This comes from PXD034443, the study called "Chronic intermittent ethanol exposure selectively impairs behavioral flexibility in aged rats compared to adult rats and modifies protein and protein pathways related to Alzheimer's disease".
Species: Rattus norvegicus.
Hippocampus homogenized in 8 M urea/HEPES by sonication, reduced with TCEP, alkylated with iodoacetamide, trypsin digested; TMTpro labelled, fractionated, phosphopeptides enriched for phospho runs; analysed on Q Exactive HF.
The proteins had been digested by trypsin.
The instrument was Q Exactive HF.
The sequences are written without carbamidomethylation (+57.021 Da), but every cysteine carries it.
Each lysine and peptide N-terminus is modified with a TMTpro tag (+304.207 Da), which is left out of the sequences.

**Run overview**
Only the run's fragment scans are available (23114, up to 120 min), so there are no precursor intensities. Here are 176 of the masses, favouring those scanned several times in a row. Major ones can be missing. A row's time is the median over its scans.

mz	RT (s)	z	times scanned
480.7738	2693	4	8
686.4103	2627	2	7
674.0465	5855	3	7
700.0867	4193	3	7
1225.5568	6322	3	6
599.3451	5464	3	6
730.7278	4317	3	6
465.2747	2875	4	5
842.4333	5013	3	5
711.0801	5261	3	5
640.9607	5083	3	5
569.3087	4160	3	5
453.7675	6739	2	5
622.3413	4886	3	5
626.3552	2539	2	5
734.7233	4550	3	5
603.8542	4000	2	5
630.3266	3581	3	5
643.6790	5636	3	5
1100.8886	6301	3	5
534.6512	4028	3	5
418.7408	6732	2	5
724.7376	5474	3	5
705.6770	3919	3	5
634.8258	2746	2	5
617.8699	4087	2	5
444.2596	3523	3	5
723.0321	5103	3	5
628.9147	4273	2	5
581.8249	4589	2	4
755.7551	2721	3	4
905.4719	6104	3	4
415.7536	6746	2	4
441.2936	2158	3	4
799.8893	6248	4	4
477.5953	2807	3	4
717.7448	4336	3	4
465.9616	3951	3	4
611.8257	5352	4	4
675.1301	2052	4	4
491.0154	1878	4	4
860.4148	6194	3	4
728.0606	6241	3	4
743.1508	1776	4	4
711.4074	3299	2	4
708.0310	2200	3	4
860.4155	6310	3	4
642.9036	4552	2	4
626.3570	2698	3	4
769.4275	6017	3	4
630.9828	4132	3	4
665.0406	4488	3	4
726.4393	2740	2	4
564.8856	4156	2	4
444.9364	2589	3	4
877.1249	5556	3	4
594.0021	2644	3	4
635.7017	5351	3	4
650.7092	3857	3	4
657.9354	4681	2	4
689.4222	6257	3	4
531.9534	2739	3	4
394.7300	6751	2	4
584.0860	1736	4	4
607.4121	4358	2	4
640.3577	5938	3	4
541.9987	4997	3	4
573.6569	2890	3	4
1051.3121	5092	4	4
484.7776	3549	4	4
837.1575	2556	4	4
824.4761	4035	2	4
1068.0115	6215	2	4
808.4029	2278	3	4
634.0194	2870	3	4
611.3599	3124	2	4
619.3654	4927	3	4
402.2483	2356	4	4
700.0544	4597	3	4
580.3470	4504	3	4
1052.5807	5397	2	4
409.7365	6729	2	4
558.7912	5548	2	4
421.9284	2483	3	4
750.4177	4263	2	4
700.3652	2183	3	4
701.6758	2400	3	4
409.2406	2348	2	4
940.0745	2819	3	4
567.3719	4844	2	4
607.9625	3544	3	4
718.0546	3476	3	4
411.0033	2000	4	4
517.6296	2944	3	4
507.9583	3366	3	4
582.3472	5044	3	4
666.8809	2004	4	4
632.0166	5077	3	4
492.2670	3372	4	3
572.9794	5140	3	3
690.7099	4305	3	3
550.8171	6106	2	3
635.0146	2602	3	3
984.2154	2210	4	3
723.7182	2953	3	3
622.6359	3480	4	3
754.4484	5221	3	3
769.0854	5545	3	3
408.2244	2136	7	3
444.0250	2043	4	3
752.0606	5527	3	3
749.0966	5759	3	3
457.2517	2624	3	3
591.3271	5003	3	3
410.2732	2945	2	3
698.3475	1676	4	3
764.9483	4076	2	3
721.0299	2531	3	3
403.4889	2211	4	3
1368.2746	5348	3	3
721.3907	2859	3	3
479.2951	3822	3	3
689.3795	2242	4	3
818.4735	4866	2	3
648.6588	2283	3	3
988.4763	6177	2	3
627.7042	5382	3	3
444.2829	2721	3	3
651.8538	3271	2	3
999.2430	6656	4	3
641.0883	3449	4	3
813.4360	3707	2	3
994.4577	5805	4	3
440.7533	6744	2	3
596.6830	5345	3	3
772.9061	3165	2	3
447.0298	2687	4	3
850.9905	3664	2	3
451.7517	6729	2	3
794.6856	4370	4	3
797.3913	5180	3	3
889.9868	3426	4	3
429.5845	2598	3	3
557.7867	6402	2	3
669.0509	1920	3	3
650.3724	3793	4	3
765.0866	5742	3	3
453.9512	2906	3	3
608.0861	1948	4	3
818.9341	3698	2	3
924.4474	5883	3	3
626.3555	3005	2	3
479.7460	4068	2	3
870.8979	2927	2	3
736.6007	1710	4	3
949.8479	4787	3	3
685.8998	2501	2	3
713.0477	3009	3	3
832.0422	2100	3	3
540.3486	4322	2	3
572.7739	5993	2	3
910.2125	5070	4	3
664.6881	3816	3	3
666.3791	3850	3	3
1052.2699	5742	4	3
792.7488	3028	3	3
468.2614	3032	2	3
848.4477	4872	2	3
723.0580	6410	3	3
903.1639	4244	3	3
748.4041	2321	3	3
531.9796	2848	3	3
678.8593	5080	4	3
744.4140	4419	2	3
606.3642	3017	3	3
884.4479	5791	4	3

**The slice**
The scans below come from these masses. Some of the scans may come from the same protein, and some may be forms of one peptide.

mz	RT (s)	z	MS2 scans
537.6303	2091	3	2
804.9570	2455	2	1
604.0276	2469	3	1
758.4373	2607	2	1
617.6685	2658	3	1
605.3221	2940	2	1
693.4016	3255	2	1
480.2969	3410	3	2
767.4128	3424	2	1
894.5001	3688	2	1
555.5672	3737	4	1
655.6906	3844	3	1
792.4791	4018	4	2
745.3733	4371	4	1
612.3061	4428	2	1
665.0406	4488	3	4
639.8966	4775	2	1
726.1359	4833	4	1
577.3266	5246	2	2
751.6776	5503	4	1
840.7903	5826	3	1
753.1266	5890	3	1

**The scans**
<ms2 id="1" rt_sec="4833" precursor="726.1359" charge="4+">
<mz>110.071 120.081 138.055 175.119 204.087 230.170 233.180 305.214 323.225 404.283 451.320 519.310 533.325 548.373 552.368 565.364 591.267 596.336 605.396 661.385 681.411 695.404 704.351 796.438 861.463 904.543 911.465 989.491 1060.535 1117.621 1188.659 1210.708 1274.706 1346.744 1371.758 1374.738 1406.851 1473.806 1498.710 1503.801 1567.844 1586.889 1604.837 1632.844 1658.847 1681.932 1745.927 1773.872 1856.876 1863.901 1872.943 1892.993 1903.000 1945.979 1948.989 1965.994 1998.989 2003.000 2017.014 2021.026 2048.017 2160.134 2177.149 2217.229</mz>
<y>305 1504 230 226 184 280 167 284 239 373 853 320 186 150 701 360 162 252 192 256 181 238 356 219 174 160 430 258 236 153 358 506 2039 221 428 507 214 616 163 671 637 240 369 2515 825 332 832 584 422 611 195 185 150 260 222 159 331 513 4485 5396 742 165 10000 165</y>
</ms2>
Labelled peaks:
y1	451.320
y2	552.368
y3	681.411
y4	796.438
y5	911.465
b5	1274.706
b6	1371.758
b5-CH4SO	1210.708
b8-CH4SO	1567.844
imm F	120.081
whole tag	305.214
Best match: KFM[+15.9949]QDPMEIFVDDETK, probability 90%
From: Spliceosome RNA helicase Ddx39b (Ddx39b, Q63413)

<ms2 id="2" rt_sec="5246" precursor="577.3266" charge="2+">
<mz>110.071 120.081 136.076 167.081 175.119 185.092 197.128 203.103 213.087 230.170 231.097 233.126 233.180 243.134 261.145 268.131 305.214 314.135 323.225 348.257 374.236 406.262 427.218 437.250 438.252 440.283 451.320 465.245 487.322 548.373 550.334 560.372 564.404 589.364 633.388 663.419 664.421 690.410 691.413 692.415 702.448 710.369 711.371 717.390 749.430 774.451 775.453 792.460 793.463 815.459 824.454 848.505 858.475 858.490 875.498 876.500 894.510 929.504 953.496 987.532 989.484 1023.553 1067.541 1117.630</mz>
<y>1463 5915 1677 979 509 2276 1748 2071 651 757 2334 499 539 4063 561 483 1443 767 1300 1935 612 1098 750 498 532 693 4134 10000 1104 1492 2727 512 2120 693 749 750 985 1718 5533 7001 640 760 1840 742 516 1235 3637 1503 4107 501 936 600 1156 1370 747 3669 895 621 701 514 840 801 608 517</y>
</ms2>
Labelled peaks:
y2	261.145
b1	465.245
b3	691.413
b4	792.460
y2-H2O	243.134
b4-H2O	774.451
b5-H2O	875.498
a1	437.250
a2	550.334
a3	663.419
whole tag	305.214
Best match: CLLTTEL, probability 85% / something unlisted, probability 15%
From: Band 4.1-like protein 5 (Epb41l5, Q5FVG2)

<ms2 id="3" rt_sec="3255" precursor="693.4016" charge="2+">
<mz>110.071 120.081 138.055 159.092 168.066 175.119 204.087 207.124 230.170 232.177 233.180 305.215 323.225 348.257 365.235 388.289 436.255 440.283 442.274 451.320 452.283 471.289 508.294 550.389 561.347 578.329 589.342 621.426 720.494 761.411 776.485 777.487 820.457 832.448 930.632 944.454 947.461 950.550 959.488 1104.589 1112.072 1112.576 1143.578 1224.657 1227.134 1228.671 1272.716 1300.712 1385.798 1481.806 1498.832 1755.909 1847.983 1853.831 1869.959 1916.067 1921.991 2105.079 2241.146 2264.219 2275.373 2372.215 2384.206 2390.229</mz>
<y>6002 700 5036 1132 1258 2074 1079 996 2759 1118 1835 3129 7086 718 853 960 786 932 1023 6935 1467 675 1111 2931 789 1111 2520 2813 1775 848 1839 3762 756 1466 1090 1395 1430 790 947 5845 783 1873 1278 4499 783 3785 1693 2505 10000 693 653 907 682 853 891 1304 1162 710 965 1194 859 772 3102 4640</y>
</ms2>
Labelled peaks:
y1	451.320
y6	950.550
b1	436.255
b3	578.329
b5	820.457
p	1385.798
whole tag	305.215
Best match: MAALEDK, probability 80% / MVPTSDK, probability 10%
The evidence is split between these peptides.
From: PTPRF interacting protein alpha 1 (Ppfia1, A0A0G2K3L9), if the peptide is right

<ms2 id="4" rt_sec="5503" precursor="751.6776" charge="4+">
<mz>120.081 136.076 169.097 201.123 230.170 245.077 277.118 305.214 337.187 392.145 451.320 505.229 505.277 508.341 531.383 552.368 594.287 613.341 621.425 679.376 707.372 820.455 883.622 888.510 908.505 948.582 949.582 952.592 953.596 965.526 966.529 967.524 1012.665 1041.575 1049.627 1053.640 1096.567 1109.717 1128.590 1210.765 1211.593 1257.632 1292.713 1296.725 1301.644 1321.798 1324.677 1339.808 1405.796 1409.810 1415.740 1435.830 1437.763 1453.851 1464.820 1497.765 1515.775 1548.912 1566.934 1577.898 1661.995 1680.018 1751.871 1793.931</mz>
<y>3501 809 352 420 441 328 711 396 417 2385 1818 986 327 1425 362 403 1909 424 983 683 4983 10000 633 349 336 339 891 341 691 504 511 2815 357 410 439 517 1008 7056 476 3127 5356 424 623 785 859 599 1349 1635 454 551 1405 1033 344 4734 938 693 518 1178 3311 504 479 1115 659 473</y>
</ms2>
Labelled peaks:
y1	451.320
y2	883.622
y3	1012.665
y4	1109.717
y5	1210.765
y6	1339.808
y7	1453.851
y8	1566.934
y9	1680.018
b2	594.287
b3	707.372
b4	820.455
b5	967.524
b6	1096.567
b7	1211.593
b8	1324.677
b9	1437.763
b12	1793.931
y6-H2O	1321.798
y7-H2O	1435.830
y8-H2O	1548.912
y9-H2O	1661.995
a3	679.376
ED internal	245.077
FE internal	277.118
FED internal	392.145
LFED internal	505.229
imm F	120.081
whole tag	305.214
Best match: CEILFEDLLLNETPEKK, probability 99%
From: Protein odr-4 homolog (Odr4, A0A8I6AVP7)

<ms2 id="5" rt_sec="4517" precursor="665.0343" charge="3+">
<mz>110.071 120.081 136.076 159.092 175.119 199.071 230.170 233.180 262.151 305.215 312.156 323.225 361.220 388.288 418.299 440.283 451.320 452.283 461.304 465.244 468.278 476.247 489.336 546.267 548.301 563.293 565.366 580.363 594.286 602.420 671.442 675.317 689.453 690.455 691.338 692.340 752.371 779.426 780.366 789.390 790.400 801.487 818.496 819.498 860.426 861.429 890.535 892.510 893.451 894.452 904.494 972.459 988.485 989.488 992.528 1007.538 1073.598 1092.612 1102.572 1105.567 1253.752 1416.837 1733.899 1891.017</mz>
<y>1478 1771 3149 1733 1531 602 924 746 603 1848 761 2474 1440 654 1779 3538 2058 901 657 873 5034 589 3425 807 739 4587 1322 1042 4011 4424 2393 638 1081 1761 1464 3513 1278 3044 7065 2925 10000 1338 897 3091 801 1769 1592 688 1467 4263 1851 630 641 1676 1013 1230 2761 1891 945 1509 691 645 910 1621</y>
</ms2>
Labelled peaks:
y1	175.119
y2	262.151
y3	361.220
y4	476.247
y6	691.338
y7	790.400
b1	418.299
b2	489.336
b3	602.420
b4	689.453
b5	818.496
b4-H2O	671.442
whole tag	305.215
Best match: LALSEANSLVQSDVSR, probability 99%
From: Uncharacterized protein RGD1309188_predicted (Timm29, A6JNT6)

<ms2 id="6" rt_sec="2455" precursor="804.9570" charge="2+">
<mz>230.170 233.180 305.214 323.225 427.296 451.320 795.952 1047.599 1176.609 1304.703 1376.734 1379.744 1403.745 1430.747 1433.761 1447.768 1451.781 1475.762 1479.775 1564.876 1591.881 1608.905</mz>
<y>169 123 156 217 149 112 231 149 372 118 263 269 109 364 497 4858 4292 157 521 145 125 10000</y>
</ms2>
Labelled peaks:
y1	451.320
p-H2O²⁺	795.952
p	1608.905
whole tag	305.214
Best match: QEVISTSSK + a sodium ion in place of a proton (+21.982 Da) (site open), probability 40% / something unlisted, probability 60%
From: Small ribosomal subunit protein RACK1 (Rack1, P63245), if the peptide is right

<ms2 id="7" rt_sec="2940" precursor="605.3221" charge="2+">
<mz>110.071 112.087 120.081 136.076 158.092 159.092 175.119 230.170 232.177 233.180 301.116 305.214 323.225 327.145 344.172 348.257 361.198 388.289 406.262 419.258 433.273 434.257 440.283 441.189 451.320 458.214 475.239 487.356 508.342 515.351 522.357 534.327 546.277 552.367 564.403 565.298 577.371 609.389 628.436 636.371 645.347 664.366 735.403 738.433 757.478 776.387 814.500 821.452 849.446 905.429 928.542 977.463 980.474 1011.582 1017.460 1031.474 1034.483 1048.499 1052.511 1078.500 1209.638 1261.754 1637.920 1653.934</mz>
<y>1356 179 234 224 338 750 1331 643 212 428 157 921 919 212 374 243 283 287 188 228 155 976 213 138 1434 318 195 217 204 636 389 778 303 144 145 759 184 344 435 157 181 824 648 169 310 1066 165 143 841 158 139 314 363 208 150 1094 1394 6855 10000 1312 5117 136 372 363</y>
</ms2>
Labelled peaks:
y1	175.119
y2	361.198
y3	475.239
y4	546.277
y5	645.347
y6	776.387
b1	434.257
b2	565.298
b3	664.366
b4	735.403
b5	849.446
y1-NH3	158.092
y2-NH3	344.172
y3-NH3	458.214
a1	406.262
a3	636.371
a5	821.452
p	1209.638
imm R-NH3	112.087
imm W	159.092
whole tag	305.214
Best match: EMVANWR, probability 99%
From: Ral GTPase-activating protein subunit beta (Ralgapb, P86410)

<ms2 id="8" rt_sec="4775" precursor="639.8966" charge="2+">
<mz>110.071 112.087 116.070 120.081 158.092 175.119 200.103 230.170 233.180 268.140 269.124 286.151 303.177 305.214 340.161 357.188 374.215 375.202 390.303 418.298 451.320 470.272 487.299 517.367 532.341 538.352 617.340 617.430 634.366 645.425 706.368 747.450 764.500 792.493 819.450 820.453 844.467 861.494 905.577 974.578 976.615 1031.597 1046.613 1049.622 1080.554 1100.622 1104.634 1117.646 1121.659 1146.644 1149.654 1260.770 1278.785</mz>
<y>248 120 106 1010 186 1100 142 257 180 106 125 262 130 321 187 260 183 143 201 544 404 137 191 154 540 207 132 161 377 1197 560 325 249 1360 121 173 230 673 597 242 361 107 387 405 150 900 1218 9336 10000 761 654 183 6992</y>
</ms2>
Labelled peaks:
y1	175.119
y2	303.177
y3	374.215
y4	487.299
y5	634.366
y6	747.450
y7	861.494
b1	418.298
b2	532.341
b3	645.425
b4	792.493
b5	905.577
b6	976.615
y1-NH3	158.092
y2-NH3	286.151
y3-NH3	357.188
y4-NH3	470.272
y5-NH3	617.340
y7-NH3	844.467
a1	390.303
a3	617.430
a4	764.500
p	1278.785
NLF internal	375.202
imm R-NH3	112.087
imm F	120.081
whole tag	305.214
Best match: LNLFLAQR, probability 99%
From: Urea transporter 1 (Slc14a1, A0A8I5ZWN6)

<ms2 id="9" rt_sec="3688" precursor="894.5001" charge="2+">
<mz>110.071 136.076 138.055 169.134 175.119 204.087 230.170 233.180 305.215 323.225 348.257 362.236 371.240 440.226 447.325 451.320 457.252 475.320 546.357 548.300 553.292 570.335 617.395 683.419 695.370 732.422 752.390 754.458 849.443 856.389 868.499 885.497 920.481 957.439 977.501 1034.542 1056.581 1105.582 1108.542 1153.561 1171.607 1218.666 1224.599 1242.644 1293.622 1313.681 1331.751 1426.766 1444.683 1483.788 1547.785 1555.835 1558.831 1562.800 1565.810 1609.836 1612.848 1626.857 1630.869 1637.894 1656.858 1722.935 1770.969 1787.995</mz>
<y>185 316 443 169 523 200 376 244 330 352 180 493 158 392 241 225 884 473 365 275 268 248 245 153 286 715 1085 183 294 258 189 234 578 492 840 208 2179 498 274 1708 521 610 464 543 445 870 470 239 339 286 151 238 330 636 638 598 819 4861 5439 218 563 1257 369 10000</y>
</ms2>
Labelled peaks:
y1	175.119
y4	457.252
y5	570.335
y6	683.419
y7	754.458
y8	868.499
y10	1056.581
y11	1171.607
y12	1242.644
y13	1313.681
y14	1426.766
b1	362.236
b2	475.320
b3	546.357
b4	617.395
b5	732.422
b8	1034.542
b9	1105.582
b10	1218.666
b11	1331.751
y4-NH3	440.226
a2	447.325
p-H2O²⁺	885.497
p	1787.995
whole tag	305.215
Best match: GIAADSTNALLPANR, probability 99%
From: RNA polymerase II-associated protein 3 (Rpap3, Q68FQ7)

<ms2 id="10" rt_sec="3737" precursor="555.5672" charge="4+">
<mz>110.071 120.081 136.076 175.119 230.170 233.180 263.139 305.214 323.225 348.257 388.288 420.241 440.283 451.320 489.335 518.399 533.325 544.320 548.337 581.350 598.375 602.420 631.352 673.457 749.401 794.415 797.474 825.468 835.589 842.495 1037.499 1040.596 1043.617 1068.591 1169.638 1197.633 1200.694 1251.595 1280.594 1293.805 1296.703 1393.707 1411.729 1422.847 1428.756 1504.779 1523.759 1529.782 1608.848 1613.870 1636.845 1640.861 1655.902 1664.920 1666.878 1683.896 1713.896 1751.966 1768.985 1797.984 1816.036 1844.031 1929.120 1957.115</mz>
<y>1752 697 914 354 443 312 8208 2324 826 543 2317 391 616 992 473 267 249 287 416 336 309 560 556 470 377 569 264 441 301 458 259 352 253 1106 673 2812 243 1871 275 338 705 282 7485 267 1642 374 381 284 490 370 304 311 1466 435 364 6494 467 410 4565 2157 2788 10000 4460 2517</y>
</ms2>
Labelled peaks:
y2	263.139
b2	598.375
b4	842.495
b6	1068.591
b7	1197.633
b8	1296.703
b9	1411.729
b10	1844.031
b11	1957.115
b2-NH3	581.350
b4-NH3	825.468
b9-H2O	1393.707
a6	1040.596
a7	1169.638
a10	1816.036
a11	1929.120
DK internal	548.337
imm H	110.071
imm F	120.081
whole tag	305.214
Best match: HRPFPEEVDKIPF, probability 99%
From: Ral GTPase-activating protein subunit beta (Ralgapb, P86410)

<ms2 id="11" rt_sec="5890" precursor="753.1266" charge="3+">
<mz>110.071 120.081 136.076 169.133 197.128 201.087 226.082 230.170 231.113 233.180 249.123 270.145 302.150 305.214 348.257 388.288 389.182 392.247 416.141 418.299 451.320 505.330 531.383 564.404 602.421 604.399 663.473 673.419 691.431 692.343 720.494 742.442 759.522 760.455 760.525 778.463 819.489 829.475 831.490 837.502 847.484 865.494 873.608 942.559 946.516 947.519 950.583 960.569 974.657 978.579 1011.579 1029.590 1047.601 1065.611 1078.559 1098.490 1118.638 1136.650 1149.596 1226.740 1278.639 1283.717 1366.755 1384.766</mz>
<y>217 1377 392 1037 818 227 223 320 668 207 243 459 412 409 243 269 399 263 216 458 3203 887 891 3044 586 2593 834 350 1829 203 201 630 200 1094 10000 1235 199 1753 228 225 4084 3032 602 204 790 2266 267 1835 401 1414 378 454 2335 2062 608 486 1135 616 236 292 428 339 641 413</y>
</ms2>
Labelled peaks:
y1	451.320
y2	564.404
y3	663.473
y4	760.525
y5	873.608
y6	974.657
b1	392.247
b2	505.330
b3	604.399
b4	691.431
b5	778.463
b6	865.494
b7	978.579
b8	1065.611
b9	1136.650
b10	1283.717
b11	1384.766
b4-H2O	673.419
b5-H2O	760.455
b6-H2O	847.484
b7-H2O	960.569
b8-H2O	1047.601
b9-H2O	1118.638
b11-H2O	1366.755
a6	837.502
a7	950.583
PV-CO internal	169.133
PV internal	197.128
FT-H2O internal	231.113
FT internal	249.123
imm F	120.081
whole tag	305.214
Best match: SIVSSSISAFTLPVIK, probability 99%
From: Transmembrane protein 200A (Tmem200a, D3Z9K1)

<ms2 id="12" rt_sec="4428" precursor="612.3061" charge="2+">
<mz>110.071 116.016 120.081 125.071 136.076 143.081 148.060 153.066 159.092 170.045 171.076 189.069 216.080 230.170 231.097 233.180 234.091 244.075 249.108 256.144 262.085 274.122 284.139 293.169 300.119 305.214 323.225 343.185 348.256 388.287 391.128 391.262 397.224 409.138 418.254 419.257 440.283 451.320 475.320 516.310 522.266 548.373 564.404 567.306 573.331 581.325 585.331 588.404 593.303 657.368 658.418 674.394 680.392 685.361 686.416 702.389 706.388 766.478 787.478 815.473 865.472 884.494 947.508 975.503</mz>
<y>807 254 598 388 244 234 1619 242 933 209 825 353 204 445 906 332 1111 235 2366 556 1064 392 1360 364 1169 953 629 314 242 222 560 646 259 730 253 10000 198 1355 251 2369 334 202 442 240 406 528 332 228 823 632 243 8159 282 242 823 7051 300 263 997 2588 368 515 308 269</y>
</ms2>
Labelled peaks:
y1	148.060
y2	249.108
y3	409.138
b1	419.257
b2	516.310
b3	702.389
b4	815.473
b5	975.503
y2-H2O	231.097
y3-H2O	391.128
b3-NH3	685.361
a1	391.262
a3	674.394
a4	787.478
a5	947.508
CT-CO internal	234.091
CT-H2O internal	244.075
PW-CO internal	256.144
CT internal	262.085
LC internal	274.122
PW internal	284.139
PWL internal	397.224
imm W	159.092
whole tag	305.214
Best match: NPWLCTE, probability 99%
From: Septin-11 (Septin11, B3GNI6)

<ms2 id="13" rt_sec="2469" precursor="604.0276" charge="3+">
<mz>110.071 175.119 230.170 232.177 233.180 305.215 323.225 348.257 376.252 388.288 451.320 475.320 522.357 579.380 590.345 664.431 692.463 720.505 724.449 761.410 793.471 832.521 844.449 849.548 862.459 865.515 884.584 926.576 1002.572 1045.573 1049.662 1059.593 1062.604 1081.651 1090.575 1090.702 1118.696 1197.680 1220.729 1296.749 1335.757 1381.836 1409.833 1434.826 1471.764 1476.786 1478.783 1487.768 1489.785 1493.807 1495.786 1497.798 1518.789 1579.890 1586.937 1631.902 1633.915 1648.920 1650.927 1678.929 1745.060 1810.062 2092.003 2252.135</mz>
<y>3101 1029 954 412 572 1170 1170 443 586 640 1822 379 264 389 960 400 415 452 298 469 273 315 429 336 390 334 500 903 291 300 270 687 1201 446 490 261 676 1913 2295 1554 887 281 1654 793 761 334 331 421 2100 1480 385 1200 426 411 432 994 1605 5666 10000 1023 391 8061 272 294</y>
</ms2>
Labelled peaks:
y1	175.119
y3	720.505
y4	849.548
y6	1049.662
y8	1220.729
y9	1335.757
y10	1434.826
b1	376.252
b2	475.320
b3	590.345
b5	761.410
b6	862.459
b8	1090.575
y4-NH3	832.521
b6-H2O	844.449
a1	348.257
p	1810.062
whole tag	305.215
Best match: AVDGNTVELKR, probability 99%
From: Heterogeneous nuclear ribonucleoprotein A0 (Hnrnpa0, A0ABK0LU98)

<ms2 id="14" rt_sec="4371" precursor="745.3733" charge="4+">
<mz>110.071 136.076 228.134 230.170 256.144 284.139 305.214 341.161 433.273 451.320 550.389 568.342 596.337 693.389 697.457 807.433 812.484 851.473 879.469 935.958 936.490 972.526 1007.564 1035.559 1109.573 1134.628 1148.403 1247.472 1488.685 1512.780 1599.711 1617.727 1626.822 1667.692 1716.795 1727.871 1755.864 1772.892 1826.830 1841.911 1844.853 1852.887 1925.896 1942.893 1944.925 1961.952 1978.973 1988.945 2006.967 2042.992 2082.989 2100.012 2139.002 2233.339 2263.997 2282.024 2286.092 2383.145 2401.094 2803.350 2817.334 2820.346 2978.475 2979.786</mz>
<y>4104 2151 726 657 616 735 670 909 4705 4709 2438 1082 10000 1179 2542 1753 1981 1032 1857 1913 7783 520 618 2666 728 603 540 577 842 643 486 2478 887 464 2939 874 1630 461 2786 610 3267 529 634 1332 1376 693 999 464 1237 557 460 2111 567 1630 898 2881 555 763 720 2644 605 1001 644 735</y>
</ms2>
Labelled peaks:
y1	451.320
y2	550.389
y3	697.457
y4	812.484
y6	1109.573
y9	1488.685
y10	1617.727
y11	1716.795
y12	1844.853
y14	2042.992
y15	2100.012
y16	2286.092
y17	2383.145
b1	433.273
b2	596.337
b3	693.389
b4	879.469
b5	936.490
b6	1035.559
b7	1134.628
b12	1755.864
b14	2006.967
b16	2282.024
y10-H2O	1599.711
y12-H2O	1826.830
y13-H2O	1925.896
y15-NH3	2082.989
b13-NH3	1852.887
b14-H2O	1988.945
b16-H2O	2263.997
a2	568.342
a4	851.473
a6	1007.564
a12	1727.871
a14	1978.973
p	2978.475
VQ internal	228.134
PW-CO internal	256.144
PW internal	284.139
PWG internal	341.161
imm H	110.071
imm Y	136.076
whole tag	305.214
Best match: QYPWGVVQVENENHCDFVK plus a sodium ion in place of a proton (+21.982 Da), site not determined, probability 90%
From: Septin-11 (Septin11, B3GNI6) (or a close relative)

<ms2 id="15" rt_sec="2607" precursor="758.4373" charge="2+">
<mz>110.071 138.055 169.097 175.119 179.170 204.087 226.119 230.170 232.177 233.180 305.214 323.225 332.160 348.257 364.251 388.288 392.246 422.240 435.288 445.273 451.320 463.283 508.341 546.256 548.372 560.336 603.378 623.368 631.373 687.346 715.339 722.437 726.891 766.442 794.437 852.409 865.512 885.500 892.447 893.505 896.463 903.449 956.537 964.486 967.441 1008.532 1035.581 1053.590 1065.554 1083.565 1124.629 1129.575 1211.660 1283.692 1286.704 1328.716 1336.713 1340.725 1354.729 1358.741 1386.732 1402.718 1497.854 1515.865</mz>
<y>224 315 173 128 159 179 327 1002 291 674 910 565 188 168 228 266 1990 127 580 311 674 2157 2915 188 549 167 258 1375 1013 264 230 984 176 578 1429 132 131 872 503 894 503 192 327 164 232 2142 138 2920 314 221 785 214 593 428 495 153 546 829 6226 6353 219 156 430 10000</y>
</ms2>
Labelled peaks:
y1	451.320
y2	508.341
y3	623.368
y4	722.437
y5	885.500
y6	956.537
y7	1053.590
y8	1124.629
b1	392.246
b2	463.283
b3	560.336
b4	631.373
b5	794.437
b6	893.505
b7	1008.532
b8	1065.554
y7-H2O	1035.581
b2-H2O	445.273
a1	364.251
a2	435.288
a4	603.378
a5	766.442
a6	865.512
p	1515.865
PAY internal	332.160
PAYVD internal	546.256
whole tag	305.214
Best match: SAPAYVDGK, probability 99%
From: Protein kinase C-binding protein NELL2 (Nell2, Q62918)

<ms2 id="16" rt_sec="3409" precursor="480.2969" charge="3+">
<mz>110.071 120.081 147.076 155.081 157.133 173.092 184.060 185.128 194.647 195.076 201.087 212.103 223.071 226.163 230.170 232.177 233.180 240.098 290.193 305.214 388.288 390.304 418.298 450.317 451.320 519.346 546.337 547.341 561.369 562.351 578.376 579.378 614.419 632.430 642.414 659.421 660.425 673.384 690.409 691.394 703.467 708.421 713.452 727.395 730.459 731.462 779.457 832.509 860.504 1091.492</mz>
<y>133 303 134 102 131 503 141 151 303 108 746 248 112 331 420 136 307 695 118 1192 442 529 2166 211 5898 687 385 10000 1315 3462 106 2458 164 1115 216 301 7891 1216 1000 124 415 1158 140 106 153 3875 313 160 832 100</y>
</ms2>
Labelled peaks:
y1	451.320
y1²⁺	226.163
y2	579.378
y2²⁺	290.193
y3	708.421
y4	779.457
b1	418.298
b2	547.341
b3	660.425
b4	731.462
b5	860.504
y2-H2O	561.369
y2-NH3	562.351
y3-H2O	690.409
y3-NH3	691.394
b3-H2O	642.414
b4-H2O	713.452
a1	390.304
a2	519.346
a3	632.430
a4	703.467
a5	832.509
LA-CO internal	157.133
AE-CO internal	173.092
LA internal	185.128
AE internal	201.087
whole tag	305.214
Best match: LELAEQK, probability 99%
From: PTPRF interacting protein alpha 1 (Ppfia1, A0A0G2K3L9)

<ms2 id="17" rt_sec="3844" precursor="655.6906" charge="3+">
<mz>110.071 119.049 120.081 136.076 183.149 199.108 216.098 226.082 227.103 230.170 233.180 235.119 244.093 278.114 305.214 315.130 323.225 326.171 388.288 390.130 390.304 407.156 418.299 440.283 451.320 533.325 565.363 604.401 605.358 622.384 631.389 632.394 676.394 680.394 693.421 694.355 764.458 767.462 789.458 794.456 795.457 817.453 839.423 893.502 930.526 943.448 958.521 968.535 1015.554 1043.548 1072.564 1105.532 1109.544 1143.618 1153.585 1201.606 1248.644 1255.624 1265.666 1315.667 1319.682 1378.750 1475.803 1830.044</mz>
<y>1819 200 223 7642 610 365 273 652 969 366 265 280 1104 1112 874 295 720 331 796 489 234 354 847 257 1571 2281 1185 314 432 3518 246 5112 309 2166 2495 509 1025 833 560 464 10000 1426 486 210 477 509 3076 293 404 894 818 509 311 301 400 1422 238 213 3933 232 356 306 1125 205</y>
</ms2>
Labelled peaks:
y1	451.320
y2	565.363
y3	622.384
y4	693.421
y5	764.458
y6	893.502
b1	418.299
b2	533.325
b3	632.394
b4	795.457
b5	958.521
b6	1072.564
b7	1201.606
y3-NH3	605.358
y4-NH3	676.394
y8-NH3	1153.585
y9-H2O	1315.667
b8-NH3	1255.624
a1	390.304
a3	604.401
a4	767.462
a5	930.526
NE-CO internal	216.098
NE-H2O internal	226.082
NE internal	244.093
YN internal	278.114
NEA internal	315.130
YNE internal	407.156
imm Y	136.076
whole tag	305.214
Best match: IN[+0.9840]VYYNEAAGNK, probability 99%
From: Tubulin beta-2A chain (Tubb2a, P85108)

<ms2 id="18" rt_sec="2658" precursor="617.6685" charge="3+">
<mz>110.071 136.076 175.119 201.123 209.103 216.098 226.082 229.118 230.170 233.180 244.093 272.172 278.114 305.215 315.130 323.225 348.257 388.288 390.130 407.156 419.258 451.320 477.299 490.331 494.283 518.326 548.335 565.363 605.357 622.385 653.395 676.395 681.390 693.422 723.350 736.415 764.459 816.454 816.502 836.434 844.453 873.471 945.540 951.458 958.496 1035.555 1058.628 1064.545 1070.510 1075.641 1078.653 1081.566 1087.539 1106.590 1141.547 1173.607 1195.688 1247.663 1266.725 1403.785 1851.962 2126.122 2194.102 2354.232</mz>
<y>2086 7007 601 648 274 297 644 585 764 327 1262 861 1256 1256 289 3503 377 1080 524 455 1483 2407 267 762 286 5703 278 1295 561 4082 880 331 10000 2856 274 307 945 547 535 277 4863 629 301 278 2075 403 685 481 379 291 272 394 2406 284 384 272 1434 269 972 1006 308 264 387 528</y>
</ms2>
Compared with scan 17, the neutral mass is about 114.07 Da lighter. The peaks in common include that scan's y1, y2, y3, y4 and y5. Shifted by that mass: scan 17's b2 to 419.258 (b1 here), b3 to 518.326 (b2 here), b4 to 681.390 (b3 here), b5 to 844.453 (b4 here), b6 to 958.496 (b5 here).
Labelled peaks:
y1	451.320
y2	565.363
y3	622.385
y4	693.422
y5	764.459
b1	419.258
b2	518.326
b3	681.390
b4	844.453
b5	958.496
b6	1087.539
y2-NH3	548.335
y3-NH3	605.357
y4-NH3	676.395
b6-NH3	1070.510
b7-NH3	1141.547
a2	490.331
a3	653.395
a4	816.454
NE-CO internal	216.098
NE-H2O internal	226.082
NE internal	244.093
YN internal	278.114
NEA internal	315.130
YNE internal	407.156
imm Y	136.076
whole tag	305.215
Best match: NVYYNEAAGNK, probability 99%
From: Tubulin beta-2A chain (Tubb2a, P85108)

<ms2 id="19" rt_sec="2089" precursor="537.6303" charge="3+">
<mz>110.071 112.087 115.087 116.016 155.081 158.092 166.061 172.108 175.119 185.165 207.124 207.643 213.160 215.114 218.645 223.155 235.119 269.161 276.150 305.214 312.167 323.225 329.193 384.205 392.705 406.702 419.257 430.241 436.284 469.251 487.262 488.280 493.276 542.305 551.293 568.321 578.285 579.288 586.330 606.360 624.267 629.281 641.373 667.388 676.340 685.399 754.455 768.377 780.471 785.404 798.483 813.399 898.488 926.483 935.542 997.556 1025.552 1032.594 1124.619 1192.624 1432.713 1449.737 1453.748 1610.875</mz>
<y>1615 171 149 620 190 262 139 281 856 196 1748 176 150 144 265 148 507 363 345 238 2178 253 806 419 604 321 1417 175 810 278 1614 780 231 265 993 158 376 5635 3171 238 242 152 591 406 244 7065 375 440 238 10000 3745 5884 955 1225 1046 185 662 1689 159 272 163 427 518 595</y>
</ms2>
Labelled peaks:
y1	175.119
y3	329.193
y4	430.241
y5	487.262
y6	586.330
y7	685.399
y8	798.483
y9	935.542
y10	1032.594
y11	1192.624
b1	419.257
b2	579.288
b3	676.340
b4	813.399
b5	926.483
b6	1025.552
b7	1124.619
y1-NH3	158.092
y2-NH3	215.114
y3-NH3	312.167
y5-H2O	469.251
y6-H2O	568.321
y7-H2O	667.388
y8-H2O	780.471
a2	551.293
a4	785.404
a5	898.488
a6	997.556
p	1610.875
PG internal	155.081
IV-CO internal	185.165
PH-CO internal	207.124
IV internal	213.160
PH internal	235.119
imm H	110.071
imm R-NH3	112.087
whole tag	305.214
Best match: NCPHIVVGTPGR, probability 99%
From: Spliceosome RNA helicase Ddx39b (Ddx39b, Q63413)

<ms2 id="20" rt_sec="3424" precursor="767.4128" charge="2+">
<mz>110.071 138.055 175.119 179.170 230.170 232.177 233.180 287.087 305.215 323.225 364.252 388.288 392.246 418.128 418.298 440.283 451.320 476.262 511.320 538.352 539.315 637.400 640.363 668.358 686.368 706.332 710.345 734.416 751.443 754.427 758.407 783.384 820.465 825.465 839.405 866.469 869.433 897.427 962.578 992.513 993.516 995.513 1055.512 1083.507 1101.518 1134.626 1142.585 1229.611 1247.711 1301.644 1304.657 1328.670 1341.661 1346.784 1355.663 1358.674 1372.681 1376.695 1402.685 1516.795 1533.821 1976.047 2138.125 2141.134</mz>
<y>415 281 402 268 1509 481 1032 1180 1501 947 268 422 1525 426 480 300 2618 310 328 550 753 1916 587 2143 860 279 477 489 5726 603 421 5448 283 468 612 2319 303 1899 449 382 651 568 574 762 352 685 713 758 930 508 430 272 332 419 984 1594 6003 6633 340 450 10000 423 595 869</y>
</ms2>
Labelled peaks:
y1	451.320
y2	637.400
y3	751.443
y4	866.469
y5	995.513
y6	1142.585
b1	392.246
b2	539.315
b3	668.358
b4	783.384
b5	897.427
b6	1083.507
y3-NH3	734.416
a1	364.252
a2	511.320
a3	640.363
a5	869.433
a6	1055.512
p-H2O²⁺	758.407
p	1533.821
whole tag	305.215
Best match: SFEN[+0.9840]NWK, probability 99%
From: ATP-dependent 6-phosphofructokinase, liver type (Pfkl, P30835)

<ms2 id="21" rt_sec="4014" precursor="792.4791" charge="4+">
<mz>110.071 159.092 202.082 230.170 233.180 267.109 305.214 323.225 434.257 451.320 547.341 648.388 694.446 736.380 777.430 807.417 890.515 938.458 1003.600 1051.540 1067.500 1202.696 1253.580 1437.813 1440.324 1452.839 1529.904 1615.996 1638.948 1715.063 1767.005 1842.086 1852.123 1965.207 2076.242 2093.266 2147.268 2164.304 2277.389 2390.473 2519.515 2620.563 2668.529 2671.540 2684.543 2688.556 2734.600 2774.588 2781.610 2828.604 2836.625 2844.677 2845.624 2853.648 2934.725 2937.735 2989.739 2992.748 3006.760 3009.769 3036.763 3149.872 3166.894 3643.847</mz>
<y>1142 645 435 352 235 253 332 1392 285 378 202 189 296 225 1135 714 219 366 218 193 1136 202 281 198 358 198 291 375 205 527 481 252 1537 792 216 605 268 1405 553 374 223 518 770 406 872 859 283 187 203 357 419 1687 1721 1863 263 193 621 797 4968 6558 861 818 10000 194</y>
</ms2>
Labelled peaks:
y1	451.320
y13	2519.515
y14	2620.563
b1	434.257
b2	547.341
b3	648.388
p	3166.894
imm H	110.071
whole tag	305.214
Best match: ELTKVLFNHLEKSELK with a sodium ion in place of a proton (+21.982 Da) (unlocalised), probability 30% / something unlisted, probability 70%
From: RNA polymerase II-associated protein 3 (Rpap3, Q68FQ7), if the peptide is right

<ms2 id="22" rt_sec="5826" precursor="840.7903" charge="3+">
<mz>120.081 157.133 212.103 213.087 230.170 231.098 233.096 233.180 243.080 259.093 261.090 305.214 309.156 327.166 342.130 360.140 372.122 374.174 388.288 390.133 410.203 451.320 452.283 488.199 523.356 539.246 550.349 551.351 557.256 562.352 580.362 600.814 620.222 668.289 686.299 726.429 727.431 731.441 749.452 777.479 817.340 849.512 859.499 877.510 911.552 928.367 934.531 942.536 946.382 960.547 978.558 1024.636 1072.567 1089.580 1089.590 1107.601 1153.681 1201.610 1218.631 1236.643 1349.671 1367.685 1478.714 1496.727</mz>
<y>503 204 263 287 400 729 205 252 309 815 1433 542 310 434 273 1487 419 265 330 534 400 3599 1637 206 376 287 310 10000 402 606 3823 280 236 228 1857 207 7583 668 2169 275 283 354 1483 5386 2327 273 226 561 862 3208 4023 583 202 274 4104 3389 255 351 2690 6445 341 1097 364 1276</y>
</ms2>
Labelled peaks:
y1	451.320
y2	580.362
y3	727.431
y5	911.552
y6	1024.636
y7	1153.681
b1	452.283
b2	551.351
b4	749.452
b5	877.510
b6	978.558
b7	1107.601
b8	1236.643
b9	1367.685
b10	1496.727
y2-H2O	562.352
b4-H2O	731.441
b5-H2O	859.499
b6-H2O	960.547
b7-H2O	1089.590
b8-H2O	1218.631
b9-H2O	1349.671
b10-H2O	1478.714
a2	523.356
a5	849.512
TE-H2O internal	213.087
TE internal	231.098
EM-CO internal	233.096
EM-H2O internal	243.080
EE internal	259.093
EM internal	261.090
PTQ-H2O internal	309.156
PTQ internal	327.166
TEE-H2O internal	342.130
TEE internal	360.140
EEM-H2O internal	372.122
MEL internal	374.174
EEM internal	390.133
QTEE internal	488.199
PTQTE internal	557.256
PTQTEE internal	686.299
imm F	120.081
whole tag	305.214
Best match: FVPTQTEEMELAIFEK, probability 99%
From: Band 4.1-like protein 5 (Epb41l5, Q5FVG2)

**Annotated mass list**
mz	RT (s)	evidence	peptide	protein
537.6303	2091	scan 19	NCPHIVVGTPGR	Ddx39b
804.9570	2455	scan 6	QEVISTSSK and a sodium ion in place of a proton (+21.982 Da), position not fixed by the fragments (only a guess)	Rack1, if the peptide is right
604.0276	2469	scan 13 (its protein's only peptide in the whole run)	AVDGNTVELKR	Hnrnpa0 (rests on one peptide)
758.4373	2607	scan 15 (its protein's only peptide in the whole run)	SAPAYVDGK	Nell2 (rests on one peptide)
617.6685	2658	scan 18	NVYYNEAAGNK	Tubb2a
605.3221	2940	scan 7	EMVANWR	Ralgapb
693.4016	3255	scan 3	MAALEDK (uncertain)	Ppfia1, if the peptide is right
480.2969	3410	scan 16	LELAEQK	Ppfia1
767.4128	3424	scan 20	SFEN[+0.9840]NWK	Pfkl
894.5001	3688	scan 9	GIAADSTNALLPANR	Rpap3
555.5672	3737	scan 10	HRPFPEEVDKIPF	Ralgapb
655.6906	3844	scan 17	IN[+0.9840]VYYNEAAGNK	Tubb2a
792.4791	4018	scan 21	ELTKVLFNHLEKSELK plus a sodium ion in place of a proton (+21.982 Da), site not determined (only a guess)	Rpap3, if the peptide is right
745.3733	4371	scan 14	QYPWGVVQVENENHCDFVK with a sodium ion in place of a proton (+21.982 Da) (unlocalised)	Septin11 (or a close relative)
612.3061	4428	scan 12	NPWLCTE	Septin11
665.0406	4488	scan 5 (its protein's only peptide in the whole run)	LALSEANSLVQSDVSR	Timm29 (rests on one peptide)
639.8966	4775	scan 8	LNLFLAQR	Slc14a1
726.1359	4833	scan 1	KFM[+15.9949]QDPMEIFVDDETK	Ddx39b
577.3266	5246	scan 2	CLLTTEL	Epb41l5
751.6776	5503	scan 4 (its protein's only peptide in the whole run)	CEILFEDLLLNETPEKK	Odr4 (rests on one peptide)
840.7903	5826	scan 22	FVPTQTEEMELAIFEK	Epb41l5
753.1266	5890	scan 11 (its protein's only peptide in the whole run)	SIVSSSISAFTLPVIK	Tmem200a (rests on one peptide)

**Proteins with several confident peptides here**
- Scans 1 and 19: 2 peptides of Spliceosome RNA helicase Ddx39b (Ddx39b, Q63413). These scans cover residues 164-175 and 241-256 of its 428 residues.
- Scans 2 and 22: 2 peptides of Band 4.1-like protein 5 (Epb41l5, Q5FVG2). These scans cover residues 189-204 and 725-731 of its 731 residues.
- Scans 7 and 10: 2 peptides of Ral GTPase-activating protein subunit beta (Ralgapb, P86410). These scans cover residues 222-228 and 1014-1026 of its 1484 residues.
- Scans 12 and 14: 2 peptides of Septin-11 (Septin11, B3GNI6). These scans cover residues 254-272 and 425-431 of its 431 residues. 1 of the peptides could also come from a close relative.
- Scans 17 and 18: 2 peptides of Tubulin beta-2A chain (Tubb2a, P85108). These scans cover residues 47-58 of its 445 residues.